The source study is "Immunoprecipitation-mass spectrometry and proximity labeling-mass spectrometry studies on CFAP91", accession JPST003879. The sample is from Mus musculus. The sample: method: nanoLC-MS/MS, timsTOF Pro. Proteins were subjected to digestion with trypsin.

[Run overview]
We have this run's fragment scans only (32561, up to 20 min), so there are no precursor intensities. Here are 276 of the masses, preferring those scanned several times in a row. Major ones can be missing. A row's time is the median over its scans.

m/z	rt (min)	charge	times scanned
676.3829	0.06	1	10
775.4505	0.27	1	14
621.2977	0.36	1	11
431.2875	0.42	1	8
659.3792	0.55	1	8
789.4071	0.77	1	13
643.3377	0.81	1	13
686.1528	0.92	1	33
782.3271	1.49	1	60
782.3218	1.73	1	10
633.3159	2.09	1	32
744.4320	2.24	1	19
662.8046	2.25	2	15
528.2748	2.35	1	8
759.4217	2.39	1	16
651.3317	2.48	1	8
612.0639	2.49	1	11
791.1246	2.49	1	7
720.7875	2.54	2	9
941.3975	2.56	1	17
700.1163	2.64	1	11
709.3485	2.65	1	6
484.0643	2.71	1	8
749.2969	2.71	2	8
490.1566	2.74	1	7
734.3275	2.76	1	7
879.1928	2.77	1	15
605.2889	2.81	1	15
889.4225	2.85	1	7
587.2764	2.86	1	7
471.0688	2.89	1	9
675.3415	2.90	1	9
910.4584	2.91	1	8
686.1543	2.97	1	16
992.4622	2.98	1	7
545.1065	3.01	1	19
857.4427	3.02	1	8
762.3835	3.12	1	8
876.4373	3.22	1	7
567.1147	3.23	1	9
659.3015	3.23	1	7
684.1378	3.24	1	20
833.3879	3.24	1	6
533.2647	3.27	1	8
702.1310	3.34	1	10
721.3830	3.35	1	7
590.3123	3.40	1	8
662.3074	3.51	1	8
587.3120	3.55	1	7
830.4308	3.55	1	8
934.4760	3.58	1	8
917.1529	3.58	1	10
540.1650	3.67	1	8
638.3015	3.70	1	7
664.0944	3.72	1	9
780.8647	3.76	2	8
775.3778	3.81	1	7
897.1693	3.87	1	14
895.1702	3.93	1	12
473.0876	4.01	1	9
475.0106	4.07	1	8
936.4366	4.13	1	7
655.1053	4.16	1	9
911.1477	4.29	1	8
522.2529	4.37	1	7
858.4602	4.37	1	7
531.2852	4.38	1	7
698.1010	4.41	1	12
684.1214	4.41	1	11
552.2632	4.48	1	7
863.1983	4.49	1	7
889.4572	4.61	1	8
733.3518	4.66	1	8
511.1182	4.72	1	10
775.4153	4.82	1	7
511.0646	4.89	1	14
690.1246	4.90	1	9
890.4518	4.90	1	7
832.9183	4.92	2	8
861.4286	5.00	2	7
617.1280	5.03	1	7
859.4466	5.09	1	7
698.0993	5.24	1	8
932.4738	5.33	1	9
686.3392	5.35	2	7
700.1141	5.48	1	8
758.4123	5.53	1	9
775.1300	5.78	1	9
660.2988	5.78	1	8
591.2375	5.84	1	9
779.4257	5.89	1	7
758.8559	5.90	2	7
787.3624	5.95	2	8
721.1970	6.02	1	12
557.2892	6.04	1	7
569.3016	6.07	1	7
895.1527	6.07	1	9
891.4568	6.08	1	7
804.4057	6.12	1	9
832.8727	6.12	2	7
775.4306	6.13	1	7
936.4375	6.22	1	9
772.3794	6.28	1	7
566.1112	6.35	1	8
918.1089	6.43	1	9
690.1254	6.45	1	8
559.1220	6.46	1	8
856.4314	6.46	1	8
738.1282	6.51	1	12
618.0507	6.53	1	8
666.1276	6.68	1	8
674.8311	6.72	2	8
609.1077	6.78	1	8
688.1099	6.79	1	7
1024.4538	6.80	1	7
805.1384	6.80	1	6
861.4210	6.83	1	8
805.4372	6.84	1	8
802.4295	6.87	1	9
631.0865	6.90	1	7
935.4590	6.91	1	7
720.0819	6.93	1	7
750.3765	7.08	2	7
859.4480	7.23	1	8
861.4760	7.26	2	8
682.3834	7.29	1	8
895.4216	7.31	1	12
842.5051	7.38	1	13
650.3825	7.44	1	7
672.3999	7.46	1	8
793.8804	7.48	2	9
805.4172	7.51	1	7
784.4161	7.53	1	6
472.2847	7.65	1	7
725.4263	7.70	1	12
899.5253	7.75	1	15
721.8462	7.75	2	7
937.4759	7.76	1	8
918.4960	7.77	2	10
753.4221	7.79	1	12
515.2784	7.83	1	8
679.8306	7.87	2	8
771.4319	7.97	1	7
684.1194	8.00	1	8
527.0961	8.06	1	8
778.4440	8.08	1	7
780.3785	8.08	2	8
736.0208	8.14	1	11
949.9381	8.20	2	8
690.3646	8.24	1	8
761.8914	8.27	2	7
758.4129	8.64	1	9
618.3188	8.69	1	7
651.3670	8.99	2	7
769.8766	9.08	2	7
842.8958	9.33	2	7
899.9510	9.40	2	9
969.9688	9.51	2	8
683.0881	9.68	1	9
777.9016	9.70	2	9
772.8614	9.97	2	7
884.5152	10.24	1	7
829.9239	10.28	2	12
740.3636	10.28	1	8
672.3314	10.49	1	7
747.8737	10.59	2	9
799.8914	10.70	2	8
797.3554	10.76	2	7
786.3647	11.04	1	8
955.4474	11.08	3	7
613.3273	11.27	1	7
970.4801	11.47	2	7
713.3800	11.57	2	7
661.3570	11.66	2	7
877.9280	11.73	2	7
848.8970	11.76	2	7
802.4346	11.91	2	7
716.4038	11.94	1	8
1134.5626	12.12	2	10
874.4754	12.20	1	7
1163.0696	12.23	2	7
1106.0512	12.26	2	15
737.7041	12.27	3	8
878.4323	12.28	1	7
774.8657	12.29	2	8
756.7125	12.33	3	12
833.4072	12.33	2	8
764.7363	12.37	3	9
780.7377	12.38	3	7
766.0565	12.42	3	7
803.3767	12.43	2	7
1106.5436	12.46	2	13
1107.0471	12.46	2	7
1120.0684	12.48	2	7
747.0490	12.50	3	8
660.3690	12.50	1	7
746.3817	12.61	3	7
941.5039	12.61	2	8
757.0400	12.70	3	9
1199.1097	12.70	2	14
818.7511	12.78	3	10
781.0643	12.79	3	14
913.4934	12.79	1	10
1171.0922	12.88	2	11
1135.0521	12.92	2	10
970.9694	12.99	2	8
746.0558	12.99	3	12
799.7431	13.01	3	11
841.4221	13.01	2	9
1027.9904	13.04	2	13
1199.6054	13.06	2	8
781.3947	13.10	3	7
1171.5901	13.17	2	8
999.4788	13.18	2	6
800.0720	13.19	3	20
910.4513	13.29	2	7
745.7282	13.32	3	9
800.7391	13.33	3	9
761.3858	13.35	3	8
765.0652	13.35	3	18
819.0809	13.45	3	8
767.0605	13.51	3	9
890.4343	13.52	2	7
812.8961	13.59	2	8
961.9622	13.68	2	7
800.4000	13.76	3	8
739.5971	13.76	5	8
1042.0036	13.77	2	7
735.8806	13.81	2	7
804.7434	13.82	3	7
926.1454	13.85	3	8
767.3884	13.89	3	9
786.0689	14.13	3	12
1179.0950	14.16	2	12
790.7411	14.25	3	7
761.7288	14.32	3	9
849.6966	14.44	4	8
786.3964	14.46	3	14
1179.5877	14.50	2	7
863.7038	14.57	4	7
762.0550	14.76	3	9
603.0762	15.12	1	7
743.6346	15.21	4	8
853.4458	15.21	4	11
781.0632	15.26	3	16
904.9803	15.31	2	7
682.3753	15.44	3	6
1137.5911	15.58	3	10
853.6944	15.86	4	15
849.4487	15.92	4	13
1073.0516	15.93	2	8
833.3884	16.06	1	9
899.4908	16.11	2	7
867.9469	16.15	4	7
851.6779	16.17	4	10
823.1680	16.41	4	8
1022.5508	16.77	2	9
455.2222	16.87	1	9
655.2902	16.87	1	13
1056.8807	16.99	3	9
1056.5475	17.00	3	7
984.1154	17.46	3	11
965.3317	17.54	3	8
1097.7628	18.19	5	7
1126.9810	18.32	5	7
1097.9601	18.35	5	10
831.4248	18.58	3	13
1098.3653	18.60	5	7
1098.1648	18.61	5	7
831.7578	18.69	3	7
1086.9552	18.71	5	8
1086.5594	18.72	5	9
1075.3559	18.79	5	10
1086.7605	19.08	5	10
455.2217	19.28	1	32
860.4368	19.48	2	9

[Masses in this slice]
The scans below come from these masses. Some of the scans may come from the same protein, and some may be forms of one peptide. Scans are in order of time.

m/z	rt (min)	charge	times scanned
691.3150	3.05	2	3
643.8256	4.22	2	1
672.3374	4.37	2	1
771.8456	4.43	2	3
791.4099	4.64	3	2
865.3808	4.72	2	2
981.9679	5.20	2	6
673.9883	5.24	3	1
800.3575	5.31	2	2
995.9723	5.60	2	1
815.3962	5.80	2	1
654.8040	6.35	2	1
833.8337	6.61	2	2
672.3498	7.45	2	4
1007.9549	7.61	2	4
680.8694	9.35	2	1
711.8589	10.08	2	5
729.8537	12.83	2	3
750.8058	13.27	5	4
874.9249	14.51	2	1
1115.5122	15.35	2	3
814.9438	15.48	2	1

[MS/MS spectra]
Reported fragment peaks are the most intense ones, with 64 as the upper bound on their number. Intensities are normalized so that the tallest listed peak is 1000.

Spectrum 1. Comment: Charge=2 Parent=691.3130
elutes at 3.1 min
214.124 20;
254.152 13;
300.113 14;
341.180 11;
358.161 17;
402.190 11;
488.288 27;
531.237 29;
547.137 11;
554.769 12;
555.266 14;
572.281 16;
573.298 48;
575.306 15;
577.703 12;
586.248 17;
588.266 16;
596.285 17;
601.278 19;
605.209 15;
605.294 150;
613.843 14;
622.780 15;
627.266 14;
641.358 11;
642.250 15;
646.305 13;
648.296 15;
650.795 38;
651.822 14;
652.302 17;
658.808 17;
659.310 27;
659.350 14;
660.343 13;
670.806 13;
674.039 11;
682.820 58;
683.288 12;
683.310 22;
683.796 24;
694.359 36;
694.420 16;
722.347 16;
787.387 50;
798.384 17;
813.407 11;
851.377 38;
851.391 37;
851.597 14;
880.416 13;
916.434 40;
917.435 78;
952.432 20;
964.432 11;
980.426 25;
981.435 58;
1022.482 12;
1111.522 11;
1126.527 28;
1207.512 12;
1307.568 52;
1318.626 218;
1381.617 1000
Likeliest peptide: (cam)-DTKEEM(ox)SELAR
Probability correct: 0.20
Other possibilities: D(cam)TKEEM(ox)SELAR (0.20)
These differ only in where the modification sits.
Labelled peaks (first sequence):
mz,ion
488.288,y4
575.306,y5
722.347,y6
851.391,y7
980.426,y8
554.769,y9^2
605.294,y10^2
531.237,b4
1207.512,b10
787.387,y7-CH4SO
916.434,y8-CH4SO
596.285,y10-H2O^2
1381.617,p
555.266,y9^2 iso1

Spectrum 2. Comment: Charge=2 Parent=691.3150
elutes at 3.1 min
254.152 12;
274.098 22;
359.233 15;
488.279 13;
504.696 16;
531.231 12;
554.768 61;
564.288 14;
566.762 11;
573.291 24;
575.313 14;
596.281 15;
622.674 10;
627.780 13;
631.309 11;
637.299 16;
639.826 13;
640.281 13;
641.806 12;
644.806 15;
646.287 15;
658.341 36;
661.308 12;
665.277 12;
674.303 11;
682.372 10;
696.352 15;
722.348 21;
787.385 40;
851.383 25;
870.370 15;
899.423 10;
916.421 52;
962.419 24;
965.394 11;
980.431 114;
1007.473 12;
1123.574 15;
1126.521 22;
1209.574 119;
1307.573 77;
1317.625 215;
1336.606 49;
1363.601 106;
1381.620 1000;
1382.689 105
Likeliest peptide: (cam)-DTKEEM(ox)SELAR
Probability correct: 0.75
Other possibilities: D(cam)TKEEM(ox)SELAR (0.15)
These differ only in where the modification sits.
Labelled peaks (first sequence):
mz,ion
359.233,y3
488.279,y4
575.313,y5
722.348,y6
851.383,y7
980.431,y8
554.768,y9^2
1209.574,y10
531.231,b4
962.419,y8-H2O
596.281,y10-H2O^2
1381.620,p

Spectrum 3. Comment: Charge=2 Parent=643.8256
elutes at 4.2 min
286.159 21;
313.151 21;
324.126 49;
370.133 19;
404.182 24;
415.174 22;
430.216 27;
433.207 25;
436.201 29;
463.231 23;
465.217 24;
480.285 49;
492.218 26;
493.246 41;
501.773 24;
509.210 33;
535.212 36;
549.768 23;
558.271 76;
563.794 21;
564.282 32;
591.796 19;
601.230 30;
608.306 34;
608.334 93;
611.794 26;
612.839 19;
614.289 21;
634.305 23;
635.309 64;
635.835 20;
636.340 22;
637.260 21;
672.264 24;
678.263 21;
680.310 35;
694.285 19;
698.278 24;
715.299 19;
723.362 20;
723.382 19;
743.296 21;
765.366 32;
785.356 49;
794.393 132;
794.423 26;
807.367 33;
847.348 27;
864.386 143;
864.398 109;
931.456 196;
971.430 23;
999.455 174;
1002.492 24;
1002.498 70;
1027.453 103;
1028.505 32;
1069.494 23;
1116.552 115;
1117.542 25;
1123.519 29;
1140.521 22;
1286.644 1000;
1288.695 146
Likeliest peptide: AVNAHADQGYIK
Probability correct: 0.99
Labelled peaks:
mz,ion
480.285,y4
608.334,y5
723.362,y6
794.393,y7
931.456,y8
1002.498,y9
1116.552,y10
608.306,y11^2
493.246,b5
564.282,b6
807.367,b8
404.182,b8^2
864.398,b9
1027.453,b10
1140.521,b11
549.768,y10-H2O^2
847.348,b9-NH3
1123.519,b11-NH3
999.455,a10
635.309,p-NH3^2
1286.644,p
324.126,internal HAD

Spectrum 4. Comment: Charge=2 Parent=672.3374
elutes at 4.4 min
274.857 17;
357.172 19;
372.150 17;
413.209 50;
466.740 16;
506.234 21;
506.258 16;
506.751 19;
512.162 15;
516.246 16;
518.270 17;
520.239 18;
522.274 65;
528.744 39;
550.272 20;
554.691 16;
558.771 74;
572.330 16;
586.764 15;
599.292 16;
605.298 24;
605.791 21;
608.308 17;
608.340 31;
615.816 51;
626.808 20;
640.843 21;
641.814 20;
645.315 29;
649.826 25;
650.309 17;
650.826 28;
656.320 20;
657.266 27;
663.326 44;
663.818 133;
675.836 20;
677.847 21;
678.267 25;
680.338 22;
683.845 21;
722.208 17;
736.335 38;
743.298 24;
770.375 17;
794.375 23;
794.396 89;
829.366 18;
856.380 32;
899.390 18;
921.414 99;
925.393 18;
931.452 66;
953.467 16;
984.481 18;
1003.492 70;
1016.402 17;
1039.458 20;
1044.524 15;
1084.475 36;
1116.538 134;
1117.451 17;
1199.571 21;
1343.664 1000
Relative to scan 3, the neutral mass is about 57.02 Da heavier. The peaks in common include that scan's y5, y7, y8, y10 and y11^2. Moved by the same mass: that scan's b5 to 550.272, b9 to 921.414, b10 to 1084.475.
Likeliest peptide: (cam)-AVNAHADQGYIK
Probability correct: 0.85
Labelled peaks:
mz,ion
608.340,y5
794.396,y7
931.452,y8
1116.538,y10
558.771,y10^2
608.308,y11^2
413.209,b4
550.272,b5
736.335,b7
921.414,b9
1084.475,b10
599.292,b11^2
984.481,y9-H2O
522.274,a5
663.326,p-H2O^2
663.818,p-NH3^2
1343.664,p
372.150,internal ADQG

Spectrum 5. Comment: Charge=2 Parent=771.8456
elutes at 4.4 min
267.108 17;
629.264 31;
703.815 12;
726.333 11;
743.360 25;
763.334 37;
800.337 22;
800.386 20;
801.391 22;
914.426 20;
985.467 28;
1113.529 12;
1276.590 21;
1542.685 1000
Likeliest peptide: HEYQANGPEDLNR
Probability correct: 0.99
Labelled peaks:
mz,ion
743.360,y6
800.386,y7
914.426,y8
985.467,y9
1113.529,y10
1276.590,y11
267.108,b2
629.264,b5
800.337,b7
726.333,y6-NH3
763.334,p-NH3^2
1542.685,p

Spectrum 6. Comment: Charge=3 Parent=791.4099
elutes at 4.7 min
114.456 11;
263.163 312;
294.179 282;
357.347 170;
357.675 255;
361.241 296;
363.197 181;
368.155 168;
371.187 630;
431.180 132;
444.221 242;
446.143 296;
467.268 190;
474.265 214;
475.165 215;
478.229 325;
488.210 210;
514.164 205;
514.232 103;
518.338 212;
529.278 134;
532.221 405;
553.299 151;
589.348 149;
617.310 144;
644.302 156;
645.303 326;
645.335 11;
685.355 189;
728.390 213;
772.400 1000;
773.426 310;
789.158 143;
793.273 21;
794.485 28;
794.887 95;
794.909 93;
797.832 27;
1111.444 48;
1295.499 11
Likeliest peptide: unidentified

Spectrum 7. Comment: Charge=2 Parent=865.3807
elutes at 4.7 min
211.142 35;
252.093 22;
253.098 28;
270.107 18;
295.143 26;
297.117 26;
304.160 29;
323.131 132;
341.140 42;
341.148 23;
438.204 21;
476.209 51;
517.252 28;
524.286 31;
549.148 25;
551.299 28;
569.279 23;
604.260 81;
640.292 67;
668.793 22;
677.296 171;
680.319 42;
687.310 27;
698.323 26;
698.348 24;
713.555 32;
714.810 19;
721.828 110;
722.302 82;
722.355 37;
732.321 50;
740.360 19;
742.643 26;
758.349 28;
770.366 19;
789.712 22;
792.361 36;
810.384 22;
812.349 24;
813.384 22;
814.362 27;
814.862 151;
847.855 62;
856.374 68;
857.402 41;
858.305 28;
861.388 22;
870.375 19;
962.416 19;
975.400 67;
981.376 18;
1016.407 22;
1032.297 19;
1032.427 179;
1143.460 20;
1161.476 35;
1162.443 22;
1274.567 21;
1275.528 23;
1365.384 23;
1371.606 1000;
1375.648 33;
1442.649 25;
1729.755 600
Likeliest peptide: (cam)-ETAPLEGDQQQGDER
Probability correct: 0.65
Labelled peaks:
mz,ion
304.160,y2
476.209,y4
604.260,y5
732.321,y6
975.400,y8
1032.427,y9
1161.476,y10
1274.567,y11
1371.606,y12
1442.649,y13
721.828,y13^2
569.279,b5
698.323,b6
870.375,b8
1143.460,y10-H2O
677.296,y12-H2O^2
270.107,b2-H2O
341.148,b3-H2O
438.204,b4-H2O
680.319,b6-H2O
856.374,p-H2O^2
1729.755,p
211.142,internal PL
640.292,internal PLEGDQ

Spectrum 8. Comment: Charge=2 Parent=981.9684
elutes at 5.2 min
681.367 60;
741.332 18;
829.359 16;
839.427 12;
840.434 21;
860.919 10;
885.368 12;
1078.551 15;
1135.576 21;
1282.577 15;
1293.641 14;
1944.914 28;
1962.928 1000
Likeliest peptide: AGGGAGGGGGAASGPAAGTPSAPGPR
Probability correct: 0.90
Labelled peaks:
mz,ion
681.367,y7
839.427,y9
1078.551,y12
1135.576,y13
1293.641,y15
860.919,y22^2
741.332,b12
885.368,b14
1282.577,b19
1962.928,p

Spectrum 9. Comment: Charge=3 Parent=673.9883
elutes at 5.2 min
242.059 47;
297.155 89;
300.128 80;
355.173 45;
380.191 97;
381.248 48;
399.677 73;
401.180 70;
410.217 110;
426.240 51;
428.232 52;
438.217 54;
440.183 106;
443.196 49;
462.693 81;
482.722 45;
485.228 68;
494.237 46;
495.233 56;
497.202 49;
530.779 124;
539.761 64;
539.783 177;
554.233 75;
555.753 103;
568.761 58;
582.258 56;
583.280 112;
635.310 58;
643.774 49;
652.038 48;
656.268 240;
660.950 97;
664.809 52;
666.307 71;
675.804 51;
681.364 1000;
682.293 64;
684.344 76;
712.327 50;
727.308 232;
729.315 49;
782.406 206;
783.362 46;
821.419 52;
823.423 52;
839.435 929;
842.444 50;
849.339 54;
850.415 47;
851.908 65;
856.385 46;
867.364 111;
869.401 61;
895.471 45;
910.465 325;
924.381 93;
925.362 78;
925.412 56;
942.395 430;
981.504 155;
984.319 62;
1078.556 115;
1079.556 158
Likeliest peptide: (cam)-AGGGAGGGGGAASGPAAGTPSAPGPR
Probability correct: 0.35
Labelled peaks:
mz,ion
426.240,y4
681.364,y7
782.406,y8
839.435,y9
910.465,y10
981.504,y11
1078.556,y12
539.783,y12^2
300.128,b4
656.268,b10
727.308,b11
942.395,b14
821.419,y9-H2O
530.779,y12-H2O^2
851.908,y22-H2O^2
867.364,b13-H2O
924.381,b14-H2O
297.155,internal GPAA

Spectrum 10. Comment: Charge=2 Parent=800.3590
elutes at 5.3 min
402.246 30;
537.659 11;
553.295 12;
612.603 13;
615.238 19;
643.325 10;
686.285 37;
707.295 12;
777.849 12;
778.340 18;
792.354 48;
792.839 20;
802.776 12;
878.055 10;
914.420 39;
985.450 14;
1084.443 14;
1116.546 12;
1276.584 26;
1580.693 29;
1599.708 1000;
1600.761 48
Likeliest peptide: (cam)-HEYQANGPEDLNR
Probability correct: 0.30
Other possibilities: H(cam)EYQANGPEDLNR (0.05)
These differ only in where the modification sits.
Labelled peaks (first sequence):
mz,ion
402.246,y3
914.420,y8
985.450,y9
1276.584,y11
615.238,b4
686.285,b5
1599.708,p

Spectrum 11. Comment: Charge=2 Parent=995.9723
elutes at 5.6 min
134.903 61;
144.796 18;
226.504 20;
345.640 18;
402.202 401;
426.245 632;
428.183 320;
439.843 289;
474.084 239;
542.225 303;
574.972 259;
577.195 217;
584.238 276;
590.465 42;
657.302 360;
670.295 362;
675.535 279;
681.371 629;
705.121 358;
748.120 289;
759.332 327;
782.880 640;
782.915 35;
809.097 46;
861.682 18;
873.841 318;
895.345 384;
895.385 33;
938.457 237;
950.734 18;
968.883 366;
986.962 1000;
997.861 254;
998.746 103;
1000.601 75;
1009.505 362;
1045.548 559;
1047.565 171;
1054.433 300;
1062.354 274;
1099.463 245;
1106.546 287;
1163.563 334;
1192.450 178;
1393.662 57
Likeliest peptide: AGGGAGGGGGAASGPAAGT(fo)PSAPGPR
Probability correct: 0.35
Labelled peaks:
mz,ion
426.245,y4
681.371,y7
938.457,y10
1009.505,y11
1106.546,y12
1163.563,y13
428.183,b7
542.225,b9
670.295,b11
986.962,p-H2O^2

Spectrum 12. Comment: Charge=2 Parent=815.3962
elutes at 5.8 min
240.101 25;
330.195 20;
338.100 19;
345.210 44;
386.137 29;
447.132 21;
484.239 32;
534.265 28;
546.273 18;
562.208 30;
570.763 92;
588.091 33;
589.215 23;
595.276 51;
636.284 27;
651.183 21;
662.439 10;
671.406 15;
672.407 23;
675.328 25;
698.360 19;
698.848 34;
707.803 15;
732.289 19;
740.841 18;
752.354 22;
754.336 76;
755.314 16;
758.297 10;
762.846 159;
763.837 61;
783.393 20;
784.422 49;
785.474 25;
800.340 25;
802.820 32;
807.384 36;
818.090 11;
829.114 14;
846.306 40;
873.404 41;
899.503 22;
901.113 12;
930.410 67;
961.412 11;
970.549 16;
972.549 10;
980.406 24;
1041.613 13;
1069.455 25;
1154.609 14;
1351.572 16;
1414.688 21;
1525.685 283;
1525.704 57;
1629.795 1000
Likeliest peptide: (cam)-SAEDEAADLPTKPTK
Probability correct: 0.35
Labelled peaks:
mz,ion
345.210,y3
671.406,y6
899.503,y8
970.549,y9
1041.613,y10
1414.688,y13
589.215,b5
846.306,b8
698.848,y13-H2O^2
1629.795,p

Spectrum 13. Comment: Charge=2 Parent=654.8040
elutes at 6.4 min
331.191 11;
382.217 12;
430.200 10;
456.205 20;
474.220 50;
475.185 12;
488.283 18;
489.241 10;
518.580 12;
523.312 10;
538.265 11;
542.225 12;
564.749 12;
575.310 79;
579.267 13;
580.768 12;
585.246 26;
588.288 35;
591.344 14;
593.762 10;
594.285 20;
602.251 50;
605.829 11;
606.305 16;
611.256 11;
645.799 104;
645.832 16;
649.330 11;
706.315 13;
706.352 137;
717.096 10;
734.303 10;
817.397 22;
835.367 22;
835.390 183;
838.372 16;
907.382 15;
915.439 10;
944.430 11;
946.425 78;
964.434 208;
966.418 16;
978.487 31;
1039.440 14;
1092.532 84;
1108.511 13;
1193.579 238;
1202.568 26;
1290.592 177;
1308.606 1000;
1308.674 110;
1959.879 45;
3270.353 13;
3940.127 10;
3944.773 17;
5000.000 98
Likeliest peptide: DTKEEMSELAR
Probability correct: 0.99
Labelled peaks:
mz,ion
488.283,y4
575.310,y5
706.352,y6
835.390,y7
964.434,y8
1092.532,y9
1193.579,y10
474.220,b4
734.303,b6
817.397,y7-H2O
946.425,y8-H2O
538.265,y9-NH3^2
588.288,y10-H2O^2
456.205,b4-H2O
585.246,b5-H2O
645.799,p-H2O^2
1308.606,p

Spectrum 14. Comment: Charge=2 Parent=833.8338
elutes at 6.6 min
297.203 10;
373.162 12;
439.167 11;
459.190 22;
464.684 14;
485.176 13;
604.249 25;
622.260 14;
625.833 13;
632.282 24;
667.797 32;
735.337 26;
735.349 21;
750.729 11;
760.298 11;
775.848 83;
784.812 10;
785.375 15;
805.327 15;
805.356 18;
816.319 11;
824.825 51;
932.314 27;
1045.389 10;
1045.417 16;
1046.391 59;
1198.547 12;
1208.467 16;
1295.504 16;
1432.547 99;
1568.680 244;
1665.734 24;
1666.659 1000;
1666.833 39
Likeliest peptide: FSHSYLSDS(ph)DTEAK
Probability correct: 0.60
Other possibilities: FSHSYLS(ph)DSDTEAK (0.25); FSHSYLSDSDT(ph)EAK (0.15)
These differ only in where the modification sits.
Labelled peaks (first sequence):
mz,ion
932.314,y8
1045.417,y9
1208.467,y10
1295.504,y11
1432.547,y12
760.298,y13^2
459.190,b4
622.260,b5
735.349,b6
632.282,y6-H3PO4
667.797,y12-H3PO4^2
604.249,b5-H2O
824.825,p-H2O^2
1666.659,p

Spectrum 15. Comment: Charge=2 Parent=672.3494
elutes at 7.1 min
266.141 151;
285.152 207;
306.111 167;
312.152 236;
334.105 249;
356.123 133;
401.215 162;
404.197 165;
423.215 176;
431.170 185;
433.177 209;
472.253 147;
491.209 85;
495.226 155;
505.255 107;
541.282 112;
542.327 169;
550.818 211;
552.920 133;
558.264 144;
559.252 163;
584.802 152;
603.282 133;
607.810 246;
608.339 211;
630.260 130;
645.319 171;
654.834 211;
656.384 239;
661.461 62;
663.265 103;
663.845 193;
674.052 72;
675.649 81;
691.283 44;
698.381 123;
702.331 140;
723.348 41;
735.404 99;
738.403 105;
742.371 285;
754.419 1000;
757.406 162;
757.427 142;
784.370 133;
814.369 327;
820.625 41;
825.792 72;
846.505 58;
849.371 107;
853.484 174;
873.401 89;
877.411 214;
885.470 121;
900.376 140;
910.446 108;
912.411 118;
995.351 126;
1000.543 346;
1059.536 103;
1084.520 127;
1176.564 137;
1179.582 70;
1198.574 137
Likeliest peptide: EDVFVH(cam)QTAIK
Probability correct: 0.90
Labelled peaks:
mz,ion
754.419,y6
853.484,y7
1000.543,y8
491.209,b4
784.370,b6
912.411,b7
1084.520,b9
542.327,y5-H2O
1179.582,b10-H2O
663.845,p-NH3^2
495.226,internal H(cam)QTA

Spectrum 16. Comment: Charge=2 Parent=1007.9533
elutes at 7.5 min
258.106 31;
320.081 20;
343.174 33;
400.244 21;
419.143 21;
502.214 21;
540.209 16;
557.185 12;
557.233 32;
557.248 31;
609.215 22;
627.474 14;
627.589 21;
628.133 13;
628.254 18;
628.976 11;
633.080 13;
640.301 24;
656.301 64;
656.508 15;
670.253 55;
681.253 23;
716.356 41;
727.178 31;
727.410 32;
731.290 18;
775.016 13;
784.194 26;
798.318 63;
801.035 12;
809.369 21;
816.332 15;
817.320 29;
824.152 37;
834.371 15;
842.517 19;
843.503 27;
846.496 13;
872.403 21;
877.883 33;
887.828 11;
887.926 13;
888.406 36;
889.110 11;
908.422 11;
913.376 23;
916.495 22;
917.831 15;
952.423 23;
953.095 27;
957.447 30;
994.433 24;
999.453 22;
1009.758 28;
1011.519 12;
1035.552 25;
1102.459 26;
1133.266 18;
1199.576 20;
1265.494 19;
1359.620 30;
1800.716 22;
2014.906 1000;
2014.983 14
Likeliest peptide: NQQEGVC(cam)PEGSID(cam)NSPVK
Probability correct: 0.35
Labelled peaks:
mz,ion
716.356,y6
1199.576,y11
1359.620,y12
557.233,b5
656.301,b6
816.332,b7
913.376,b8
540.209,b5-NH3
798.318,b7-H2O
343.174,a3
999.453,p-NH3^2
2014.906,p

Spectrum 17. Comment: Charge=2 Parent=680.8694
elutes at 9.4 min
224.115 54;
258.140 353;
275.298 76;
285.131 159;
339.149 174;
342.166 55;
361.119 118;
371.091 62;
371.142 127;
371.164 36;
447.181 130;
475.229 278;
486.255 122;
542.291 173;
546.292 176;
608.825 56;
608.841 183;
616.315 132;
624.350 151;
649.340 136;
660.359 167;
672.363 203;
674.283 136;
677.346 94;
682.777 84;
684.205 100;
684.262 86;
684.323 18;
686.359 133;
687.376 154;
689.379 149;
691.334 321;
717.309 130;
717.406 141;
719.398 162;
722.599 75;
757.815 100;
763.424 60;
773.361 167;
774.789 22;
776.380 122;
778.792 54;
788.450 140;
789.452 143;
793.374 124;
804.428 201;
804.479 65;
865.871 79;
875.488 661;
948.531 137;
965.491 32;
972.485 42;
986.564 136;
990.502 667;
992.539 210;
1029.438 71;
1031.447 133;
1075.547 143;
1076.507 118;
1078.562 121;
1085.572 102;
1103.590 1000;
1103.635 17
Likeliest peptide: (cam)-SLLDASEEAIKK
Probability correct: 0.80
Labelled peaks:
mz,ion
717.406,y6
804.428,y7
875.488,y8
990.502,y9
1103.590,y10
608.841,y11^2
258.140,b2
486.255,b4
773.361,b7
972.485,y9-H2O
1085.572,y10-H2O
672.363,p-NH3^2

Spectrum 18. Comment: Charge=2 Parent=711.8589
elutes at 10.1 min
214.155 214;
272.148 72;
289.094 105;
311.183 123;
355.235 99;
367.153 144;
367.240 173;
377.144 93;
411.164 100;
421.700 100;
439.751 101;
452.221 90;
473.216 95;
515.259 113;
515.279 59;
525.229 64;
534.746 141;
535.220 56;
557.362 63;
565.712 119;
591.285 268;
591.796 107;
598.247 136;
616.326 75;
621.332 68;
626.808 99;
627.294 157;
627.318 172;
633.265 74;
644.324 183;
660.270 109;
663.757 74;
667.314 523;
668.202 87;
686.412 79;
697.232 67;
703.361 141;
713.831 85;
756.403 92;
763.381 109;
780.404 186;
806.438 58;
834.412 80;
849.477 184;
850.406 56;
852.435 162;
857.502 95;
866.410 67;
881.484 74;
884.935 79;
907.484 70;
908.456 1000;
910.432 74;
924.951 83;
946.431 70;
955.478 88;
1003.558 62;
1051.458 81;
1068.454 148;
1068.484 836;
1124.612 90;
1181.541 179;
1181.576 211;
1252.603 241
Likeliest peptide: (cam)-IAIC(cam)GAISQYNR
Probability correct: 0.85
Labelled peaks:
mz,ion
452.221,y3
667.314,y5
780.404,y6
908.456,y8
1068.484,y9
534.746,y9^2
1181.576,y10
591.285,y10^2
1252.603,y11
626.808,y11^2
355.235,b3
515.259,b4
756.403,b7
763.381,y6-NH3
834.412,y7-NH3
1051.458,y9-NH3
214.155,a2
289.094,internal C(cam)GA

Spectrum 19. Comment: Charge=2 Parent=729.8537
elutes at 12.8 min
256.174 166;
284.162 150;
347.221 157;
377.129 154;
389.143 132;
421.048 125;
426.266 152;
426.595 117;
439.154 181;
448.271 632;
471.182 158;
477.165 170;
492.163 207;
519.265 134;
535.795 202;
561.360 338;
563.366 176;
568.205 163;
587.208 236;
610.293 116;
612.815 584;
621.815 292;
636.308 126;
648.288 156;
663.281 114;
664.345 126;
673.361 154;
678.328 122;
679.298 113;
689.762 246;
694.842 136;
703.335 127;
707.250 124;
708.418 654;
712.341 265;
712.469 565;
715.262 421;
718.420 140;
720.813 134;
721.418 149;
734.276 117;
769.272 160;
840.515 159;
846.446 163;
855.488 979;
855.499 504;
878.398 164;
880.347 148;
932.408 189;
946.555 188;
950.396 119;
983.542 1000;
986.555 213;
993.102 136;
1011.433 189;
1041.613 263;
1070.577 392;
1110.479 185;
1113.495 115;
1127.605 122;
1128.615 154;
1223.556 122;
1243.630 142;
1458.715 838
Likeliest peptide: DTN(deam)GSQFFITTVK
Probability correct: 0.98
Labelled peaks:
mz,ion
347.221,y3
448.271,y4
561.360,y5
708.418,y6
855.499,y7
983.542,y8
1070.577,y9
535.795,y9^2
1127.605,y10
621.815,y11^2
1011.433,b9
612.815,y11-H2O^2
734.276,b7-NH3
880.347,b8-H2O
1128.615,y10 iso1

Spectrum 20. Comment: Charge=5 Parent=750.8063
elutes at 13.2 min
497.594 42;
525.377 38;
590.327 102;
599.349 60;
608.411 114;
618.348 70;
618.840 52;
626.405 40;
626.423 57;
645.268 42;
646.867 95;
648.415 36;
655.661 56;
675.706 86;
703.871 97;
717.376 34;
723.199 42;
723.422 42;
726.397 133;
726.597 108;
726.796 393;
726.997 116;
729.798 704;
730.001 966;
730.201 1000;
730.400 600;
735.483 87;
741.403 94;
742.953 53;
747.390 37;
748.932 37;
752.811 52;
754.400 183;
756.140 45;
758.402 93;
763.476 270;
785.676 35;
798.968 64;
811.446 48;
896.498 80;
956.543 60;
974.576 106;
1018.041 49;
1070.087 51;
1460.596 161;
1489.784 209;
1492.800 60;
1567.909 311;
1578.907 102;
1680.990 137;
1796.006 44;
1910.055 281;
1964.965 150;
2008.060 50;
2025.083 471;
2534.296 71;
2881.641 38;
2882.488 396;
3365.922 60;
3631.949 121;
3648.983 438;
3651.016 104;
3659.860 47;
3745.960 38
Likeliest peptide: no reliable match

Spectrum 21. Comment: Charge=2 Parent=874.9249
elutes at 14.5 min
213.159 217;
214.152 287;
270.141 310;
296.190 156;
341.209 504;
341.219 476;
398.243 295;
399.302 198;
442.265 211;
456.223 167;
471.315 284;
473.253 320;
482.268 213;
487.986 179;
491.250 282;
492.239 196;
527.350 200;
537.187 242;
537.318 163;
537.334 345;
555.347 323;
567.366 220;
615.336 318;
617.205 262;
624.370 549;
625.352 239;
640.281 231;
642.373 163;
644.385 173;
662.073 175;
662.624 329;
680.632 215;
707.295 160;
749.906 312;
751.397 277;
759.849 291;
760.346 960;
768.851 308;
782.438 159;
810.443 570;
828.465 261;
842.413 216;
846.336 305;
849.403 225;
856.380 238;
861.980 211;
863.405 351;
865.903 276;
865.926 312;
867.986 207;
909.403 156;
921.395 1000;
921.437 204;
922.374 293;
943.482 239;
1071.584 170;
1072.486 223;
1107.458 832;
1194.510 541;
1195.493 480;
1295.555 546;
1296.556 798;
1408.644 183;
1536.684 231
Likeliest peptide: VLQLTSWDEDAWASK
Probability correct: 0.99
Labelled peaks:
mz,ion
921.395,y8
1107.458,y9
1194.510,y10
1295.555,y11
1408.644,y12
1536.684,y13
768.851,y13^2
213.159,b2
341.219,b3
555.347,b5
642.373,b6
828.465,b7
943.482,b8
473.253,y4-H2O
759.849,y13-H2O^2
760.346,y13-NH3^2
537.334,b5-H2O
624.370,b6-H2O
625.352,b6-NH3
810.443,b7-H2O
527.350,a5
865.926,p-H2O^2
1296.556,y11 iso1

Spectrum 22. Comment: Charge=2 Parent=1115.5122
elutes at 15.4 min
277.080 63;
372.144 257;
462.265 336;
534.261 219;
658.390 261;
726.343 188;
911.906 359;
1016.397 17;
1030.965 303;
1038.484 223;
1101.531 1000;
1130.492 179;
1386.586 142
Likeliest peptide: AVSSFFSGSC(cam)VPC(cam)ADPVAFPK
Probability correct: 0.90
Labelled peaks:
mz,ion
462.265,y4
658.390,y6
1101.531,y10
726.343,b7
1386.586,b13

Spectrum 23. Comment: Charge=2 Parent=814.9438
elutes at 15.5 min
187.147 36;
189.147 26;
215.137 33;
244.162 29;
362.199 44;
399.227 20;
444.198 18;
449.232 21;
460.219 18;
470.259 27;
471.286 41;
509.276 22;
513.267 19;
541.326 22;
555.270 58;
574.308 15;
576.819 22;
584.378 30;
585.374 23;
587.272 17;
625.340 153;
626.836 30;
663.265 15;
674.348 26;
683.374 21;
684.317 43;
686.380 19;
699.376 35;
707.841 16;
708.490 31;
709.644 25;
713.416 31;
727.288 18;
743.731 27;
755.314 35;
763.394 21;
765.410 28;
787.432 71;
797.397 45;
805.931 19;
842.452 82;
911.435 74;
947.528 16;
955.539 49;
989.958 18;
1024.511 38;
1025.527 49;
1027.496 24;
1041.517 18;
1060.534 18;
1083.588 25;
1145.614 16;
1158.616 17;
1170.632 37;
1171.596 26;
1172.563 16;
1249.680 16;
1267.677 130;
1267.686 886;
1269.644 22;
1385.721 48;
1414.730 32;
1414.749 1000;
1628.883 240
Likeliest peptide: TLFPSQIEELNLPK
Probability correct: 0.99
Labelled peaks:
mz,ion
244.162,y2
471.286,y4
584.378,y5
713.416,y6
842.452,y7
955.539,y8
1083.588,y9
1170.632,y10
1267.686,y11
1414.749,y12
215.137,b2
362.199,b3
674.348,b6
787.432,b7
1158.616,b10
1385.721,b12
576.819,y10-H2O^2
1249.680,y11-H2O
625.340,y11-H2O^2
699.376,y12-NH3^2
1027.496,b9-H2O
187.147,a2
805.931,p-H2O^2
1628.883,p
460.219,internal FPSQ
470.259,internal ELNL
555.270,internal PSQIE
684.317,internal PSQIEE

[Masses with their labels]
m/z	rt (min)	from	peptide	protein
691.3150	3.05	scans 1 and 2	(cam)-DTKEEM(ox)SELAR (site uncertain)	Myo18a
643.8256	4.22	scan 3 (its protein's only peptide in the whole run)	AVNAHADQGYIK	Nipsnap3a (rests on one peptide)
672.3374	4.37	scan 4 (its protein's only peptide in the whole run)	(cam)-AVNAHADQGYIK	Nipsnap3a (rests on one peptide)
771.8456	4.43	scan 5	HEYQANGPEDLNR	Dstn
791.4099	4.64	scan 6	no label	-
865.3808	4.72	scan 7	(cam)-ETAPLEGDQQQGDER (uncertain)	Ybx2, if the peptide is right
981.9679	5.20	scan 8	AGGGAGGGGGAASGPAAGTPSAPGPR	a variant or close relative of Ybx2
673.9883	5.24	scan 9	(cam)-AGGGAGGGGGAASGPAAGTPSAPGPR (only a guess)	a variant or close relative of Ybx2, if the peptide is right
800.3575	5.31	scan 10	(cam)-HEYQANGPEDLNR (only a guess)	Dstn, if the peptide is right
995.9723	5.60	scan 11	AGGGAGGGGGAASGPAAGT(fo)PSAPGPR (only a guess)	a variant or close relative of Ybx2, if the peptide is right
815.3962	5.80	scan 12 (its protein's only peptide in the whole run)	(cam)-SAEDEAADLPTKPTK (only a guess)	Pcnp, if the peptide is right (rests on one peptide)
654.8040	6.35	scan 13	DTKEEMSELAR	Myo18a
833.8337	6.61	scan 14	FSHSYLSDS(ph)DTEAK (site uncertain)	Myo18a
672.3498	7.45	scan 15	EDVFVH(cam)QTAIK	Ybx2 (or a close relative)
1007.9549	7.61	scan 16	NQQEGVC(cam)PEGSID(cam)NSPVK (only a guess)	Tf, if the peptide is right
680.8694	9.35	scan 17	(cam)-SLLDASEEAIKK (uncertain)	Vcl, if the peptide is right
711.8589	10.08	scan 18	(cam)-IAIC(cam)GAISQYNR	Ptgr1
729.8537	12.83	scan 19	DTN(deam)GSQFFITTVK	Ppib
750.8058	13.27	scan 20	no label	-
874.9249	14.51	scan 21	VLQLTSWDEDAWASK	Vcl
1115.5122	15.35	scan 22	AVSSFFSGSC(cam)VPC(cam)ADPVAFPK	Tf
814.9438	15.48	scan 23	TLFPSQIEELNLPK	Serpina3k

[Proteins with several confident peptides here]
- Scans 2, 13 and 14: 2 peptides of Unconventional myosin-XVIIIa (Myo18a, Q9JMH9). These scans cover residues 1878-1888 and 2031-2044 of its 2050 residues. Scan 1 may belong here too.
- Scans 8 and 15: 2 peptides of Y-box-binding protein 2 (Ybx2, Q9Z2C8) or of its close relatives. Scans 7, 9 and 11 may belong here too.